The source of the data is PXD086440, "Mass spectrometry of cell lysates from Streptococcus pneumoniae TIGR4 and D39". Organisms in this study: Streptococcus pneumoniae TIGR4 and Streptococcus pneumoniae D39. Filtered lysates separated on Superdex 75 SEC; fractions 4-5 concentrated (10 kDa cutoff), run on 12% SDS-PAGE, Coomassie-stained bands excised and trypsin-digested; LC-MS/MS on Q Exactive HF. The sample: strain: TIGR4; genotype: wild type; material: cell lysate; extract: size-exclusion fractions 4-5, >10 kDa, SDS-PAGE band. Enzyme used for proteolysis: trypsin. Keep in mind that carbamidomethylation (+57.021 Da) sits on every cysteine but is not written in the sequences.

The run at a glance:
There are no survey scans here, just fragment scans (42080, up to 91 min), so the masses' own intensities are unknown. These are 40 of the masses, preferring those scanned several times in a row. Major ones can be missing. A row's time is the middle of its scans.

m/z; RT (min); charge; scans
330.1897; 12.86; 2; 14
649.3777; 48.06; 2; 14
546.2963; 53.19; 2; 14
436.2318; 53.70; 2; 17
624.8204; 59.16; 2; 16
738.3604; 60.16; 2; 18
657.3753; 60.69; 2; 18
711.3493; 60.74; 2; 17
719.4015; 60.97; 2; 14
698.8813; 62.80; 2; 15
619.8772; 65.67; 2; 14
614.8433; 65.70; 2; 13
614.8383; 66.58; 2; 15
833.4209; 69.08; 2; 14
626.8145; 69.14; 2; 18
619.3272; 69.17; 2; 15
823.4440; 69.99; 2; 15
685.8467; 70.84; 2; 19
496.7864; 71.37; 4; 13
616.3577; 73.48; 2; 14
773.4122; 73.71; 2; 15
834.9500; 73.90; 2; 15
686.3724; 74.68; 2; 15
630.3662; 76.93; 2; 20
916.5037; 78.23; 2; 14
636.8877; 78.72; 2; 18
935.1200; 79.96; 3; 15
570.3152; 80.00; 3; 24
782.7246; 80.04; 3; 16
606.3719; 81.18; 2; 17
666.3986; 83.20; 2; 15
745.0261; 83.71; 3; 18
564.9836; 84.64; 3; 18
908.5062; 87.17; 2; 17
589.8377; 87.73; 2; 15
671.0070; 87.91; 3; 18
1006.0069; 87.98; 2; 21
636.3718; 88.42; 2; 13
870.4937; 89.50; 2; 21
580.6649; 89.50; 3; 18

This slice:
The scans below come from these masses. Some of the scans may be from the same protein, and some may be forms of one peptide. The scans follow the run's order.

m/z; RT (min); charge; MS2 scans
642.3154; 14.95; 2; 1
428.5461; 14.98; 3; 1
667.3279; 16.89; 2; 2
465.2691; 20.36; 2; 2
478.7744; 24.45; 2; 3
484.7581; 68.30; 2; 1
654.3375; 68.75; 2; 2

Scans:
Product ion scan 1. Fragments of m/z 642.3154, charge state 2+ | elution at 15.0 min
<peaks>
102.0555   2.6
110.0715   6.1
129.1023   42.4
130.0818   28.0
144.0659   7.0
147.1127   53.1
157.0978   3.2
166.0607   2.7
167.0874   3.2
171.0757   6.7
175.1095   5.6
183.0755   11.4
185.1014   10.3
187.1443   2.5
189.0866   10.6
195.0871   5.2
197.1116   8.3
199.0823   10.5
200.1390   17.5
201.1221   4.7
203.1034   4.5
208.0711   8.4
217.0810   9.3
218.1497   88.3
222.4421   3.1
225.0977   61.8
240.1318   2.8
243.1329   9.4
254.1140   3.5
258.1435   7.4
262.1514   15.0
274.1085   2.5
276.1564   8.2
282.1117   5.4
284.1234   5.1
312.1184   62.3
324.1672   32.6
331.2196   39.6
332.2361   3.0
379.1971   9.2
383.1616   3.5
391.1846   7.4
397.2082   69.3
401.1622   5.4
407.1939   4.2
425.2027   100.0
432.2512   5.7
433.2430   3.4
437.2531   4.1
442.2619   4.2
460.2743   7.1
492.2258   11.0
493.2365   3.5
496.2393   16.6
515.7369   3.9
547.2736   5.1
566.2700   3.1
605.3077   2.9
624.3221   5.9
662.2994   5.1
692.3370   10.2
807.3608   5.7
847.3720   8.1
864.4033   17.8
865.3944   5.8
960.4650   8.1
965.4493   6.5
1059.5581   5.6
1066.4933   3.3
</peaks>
Annotation: 110.0715 [imm(H)], 129.1023 [y1-H2O], 147.1127 [y1], 225.0977 [b2], 324.1672 [b3], 432.2512 [y4], 437.2531 [b4], 547.2736 [y5], 605.3077 [b6-NH3], 662.2994 [y6], 847.3720 [y8], 960.4650 [y9]
Putative peptide: SHVIGQDDAVDK
Confidence: very high, 99%
From: ATP-dependent Clp protease ATP-binding subunit ClpE (clpE, P35594)

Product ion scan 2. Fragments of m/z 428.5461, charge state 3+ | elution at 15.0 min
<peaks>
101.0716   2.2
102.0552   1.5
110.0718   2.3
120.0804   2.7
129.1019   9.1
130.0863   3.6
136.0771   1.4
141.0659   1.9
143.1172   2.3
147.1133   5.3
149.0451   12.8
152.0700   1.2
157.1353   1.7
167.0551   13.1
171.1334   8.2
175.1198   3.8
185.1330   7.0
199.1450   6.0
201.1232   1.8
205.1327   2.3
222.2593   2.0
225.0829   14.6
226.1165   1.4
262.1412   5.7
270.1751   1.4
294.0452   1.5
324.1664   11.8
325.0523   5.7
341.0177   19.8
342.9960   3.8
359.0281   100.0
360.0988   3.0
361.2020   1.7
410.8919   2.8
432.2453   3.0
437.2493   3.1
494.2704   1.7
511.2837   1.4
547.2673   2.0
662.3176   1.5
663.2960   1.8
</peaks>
The same neutral mass as scan 1, in a different charge state and at about the same time. Recurring here: that scan's b3, b4, y1, y4 and y5.
Annotation: 101.0716 [imm(Q)], 110.0718 [imm(H)], 129.1019 [y1-H2O], 130.0863 [y1-NH3], 147.1133 [y1], 262.1412 [y2], 324.1664 [b3], 361.2020 [y3], 432.2453 [y4], 437.2493 [b4], 494.2704 [b5], 547.2673 [y5]
Putative peptide: SHVIGQDDAVDK
Confidence: high, 90%
From: ATP-dependent Clp protease ATP-binding subunit ClpE (clpE, P35594)

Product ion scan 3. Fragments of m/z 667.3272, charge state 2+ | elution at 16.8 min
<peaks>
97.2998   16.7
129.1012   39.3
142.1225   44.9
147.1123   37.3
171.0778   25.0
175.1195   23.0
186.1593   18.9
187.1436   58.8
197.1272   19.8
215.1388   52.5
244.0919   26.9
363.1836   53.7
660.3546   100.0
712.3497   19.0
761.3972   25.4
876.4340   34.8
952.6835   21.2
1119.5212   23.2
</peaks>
Annotation: 129.1012 [y1-H2O], 147.1123 [y1], 187.1436 [a2], 197.1272 [b2-H2O], 215.1388 [b2], 244.0919 [internal-DQ], 363.1836 [y3], 660.3546 [y6], 761.3972 [y7], 876.4340 [y8], 1119.5212 [y10]
Putative peptide: ITDQDTPSISEK
Confidence: very high, 99%
From: ATP-dependent Clp protease ATP-binding subunit ClpE (clpE, P35594)

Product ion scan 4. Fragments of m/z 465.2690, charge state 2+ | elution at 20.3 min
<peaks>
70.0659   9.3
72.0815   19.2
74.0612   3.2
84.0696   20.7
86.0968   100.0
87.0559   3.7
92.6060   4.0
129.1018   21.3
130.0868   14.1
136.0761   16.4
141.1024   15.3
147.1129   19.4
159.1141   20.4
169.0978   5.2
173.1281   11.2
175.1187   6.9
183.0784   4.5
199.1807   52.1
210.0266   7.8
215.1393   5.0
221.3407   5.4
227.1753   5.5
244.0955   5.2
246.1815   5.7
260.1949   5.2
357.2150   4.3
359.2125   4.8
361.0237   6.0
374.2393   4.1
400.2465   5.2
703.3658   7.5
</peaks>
Annotation: 86.0968 [imm(L/I)], 87.0559 [imm(N)], 129.1018 [y1-H2O], 130.0868 [y1-NH3], 147.1129 [y1], 199.1807 [a2], 227.1753 [b2], 260.1949 [y2], 357.2150 [y3-NH3], 374.2393 [y3], 703.3658 [y6]
Putative peptide: LIEAENLK
Confidence: very high, 98%
From: ATP-dependent Clp protease ATP-binding subunit ClpE (clpE, P35594)

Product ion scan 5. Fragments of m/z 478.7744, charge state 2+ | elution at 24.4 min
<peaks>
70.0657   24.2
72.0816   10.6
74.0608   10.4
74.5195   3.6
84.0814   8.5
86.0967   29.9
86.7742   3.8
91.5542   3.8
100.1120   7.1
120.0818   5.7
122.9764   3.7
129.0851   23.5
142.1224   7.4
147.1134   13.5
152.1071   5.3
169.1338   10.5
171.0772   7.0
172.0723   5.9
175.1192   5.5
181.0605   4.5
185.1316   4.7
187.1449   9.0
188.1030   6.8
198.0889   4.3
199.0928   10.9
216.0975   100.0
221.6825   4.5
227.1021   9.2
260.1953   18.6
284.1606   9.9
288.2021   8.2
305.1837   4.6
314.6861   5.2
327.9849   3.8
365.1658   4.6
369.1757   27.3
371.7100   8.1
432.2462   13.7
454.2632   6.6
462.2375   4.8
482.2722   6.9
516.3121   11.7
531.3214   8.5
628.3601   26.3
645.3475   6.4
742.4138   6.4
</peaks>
Annotation: 70.0657 [imm(P)], 72.0816 [imm(V)], 74.0608 [a1], 84.0814 [imm(K-NH3)], 86.0967 [imm(L/I)], 147.1134 [y1], 188.1030 [a2], 198.0889 [b2-H2O], 216.0975 [b2], 260.1953 [y2], 314.6861 [y6 2+], 369.1757 [internal-PVGD], 432.2462 [y4], 531.3214 [y5], 628.3601 [y6]
Putative peptide: TNIPVGDLK
Confidence: very high, 99%
From: ATP-dependent Clp protease ATP-binding subunit ClpE (clpE, P35594)

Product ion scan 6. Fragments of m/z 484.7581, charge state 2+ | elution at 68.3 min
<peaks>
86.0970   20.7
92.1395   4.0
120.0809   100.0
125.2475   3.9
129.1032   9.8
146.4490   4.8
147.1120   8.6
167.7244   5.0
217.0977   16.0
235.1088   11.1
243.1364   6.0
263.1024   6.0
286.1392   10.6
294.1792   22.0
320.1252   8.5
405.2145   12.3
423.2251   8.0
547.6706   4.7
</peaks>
Annotation: 86.0970 [imm(L/I)], 120.0809 [imm(F)], 129.1032 [y1-H2O], 147.1120 [y1], 235.1088 [a2], 263.1024 [b2], 286.1392 [internal-DGI], 294.1792 [y2], 320.1252 [b3], 405.2145 [y3-H2O], 423.2251 [y3]
Putative peptide: FDGIIEFK
Confidence: very high, 99%
From: ATP-dependent Clp protease ATP-binding subunit ClpE (clpE, P35594)

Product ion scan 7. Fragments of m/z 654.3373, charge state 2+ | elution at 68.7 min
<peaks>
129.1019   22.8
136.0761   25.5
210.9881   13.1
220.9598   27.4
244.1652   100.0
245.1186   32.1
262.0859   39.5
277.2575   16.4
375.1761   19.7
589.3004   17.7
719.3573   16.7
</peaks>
Annotation: 129.1019 [y1-H2O], 244.1652 [y2], 262.0859 [b2], 375.1761 [b3], 589.3004 [b5]
Putative peptide: M[Oxidation]NLTLNFVDPK
Confidence: high, 90%
From: ATP-dependent Clp protease ATP-binding subunit ClpE (clpE, P35594)

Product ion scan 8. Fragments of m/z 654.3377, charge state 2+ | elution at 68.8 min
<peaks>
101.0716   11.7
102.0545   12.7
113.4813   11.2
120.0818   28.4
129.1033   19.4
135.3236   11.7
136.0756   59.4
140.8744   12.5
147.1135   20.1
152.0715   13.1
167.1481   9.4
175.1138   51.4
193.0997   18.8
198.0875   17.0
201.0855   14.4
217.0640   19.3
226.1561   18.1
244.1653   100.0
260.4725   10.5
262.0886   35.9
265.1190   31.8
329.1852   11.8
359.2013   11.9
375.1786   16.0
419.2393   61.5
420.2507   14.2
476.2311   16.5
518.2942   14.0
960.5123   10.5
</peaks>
Annotation: 120.0818 [imm(F)], 129.1033 [y1-H2O], 147.1135 [y1], 198.0875 [b2-CH4SO], 226.1561 [y2-H2O], 244.1653 [y2], 262.0886 [b2]
Putative peptide: M[Oxidation]NLTLNFVDPK
Confidence: high, 90%
From: ATP-dependent Clp protease ATP-binding subunit ClpE (clpE, P35594)

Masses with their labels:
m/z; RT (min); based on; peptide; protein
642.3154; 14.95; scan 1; SHVIGQDDAVDK; clpE
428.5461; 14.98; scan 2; SHVIGQDDAVDK; clpE
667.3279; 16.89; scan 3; ITDQDTPSISEK; clpE
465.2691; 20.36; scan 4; LIEAENLK; clpE
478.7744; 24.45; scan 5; TNIPVGDLK; clpE
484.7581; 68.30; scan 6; FDGIIEFK; clpE
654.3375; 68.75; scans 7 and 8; M[Oxidation]NLTLNFVDPK; clpE

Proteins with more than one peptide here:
- Scans 1, 2, 3, 4, 5, 6, 7 and 8: 6 peptides of ATP-dependent Clp protease ATP-binding subunit ClpE (clpE, P35594). These scans cover residues 352-362, 368-375, 405-416, 426-434, 450-461 and 640-647 of its 752 residues.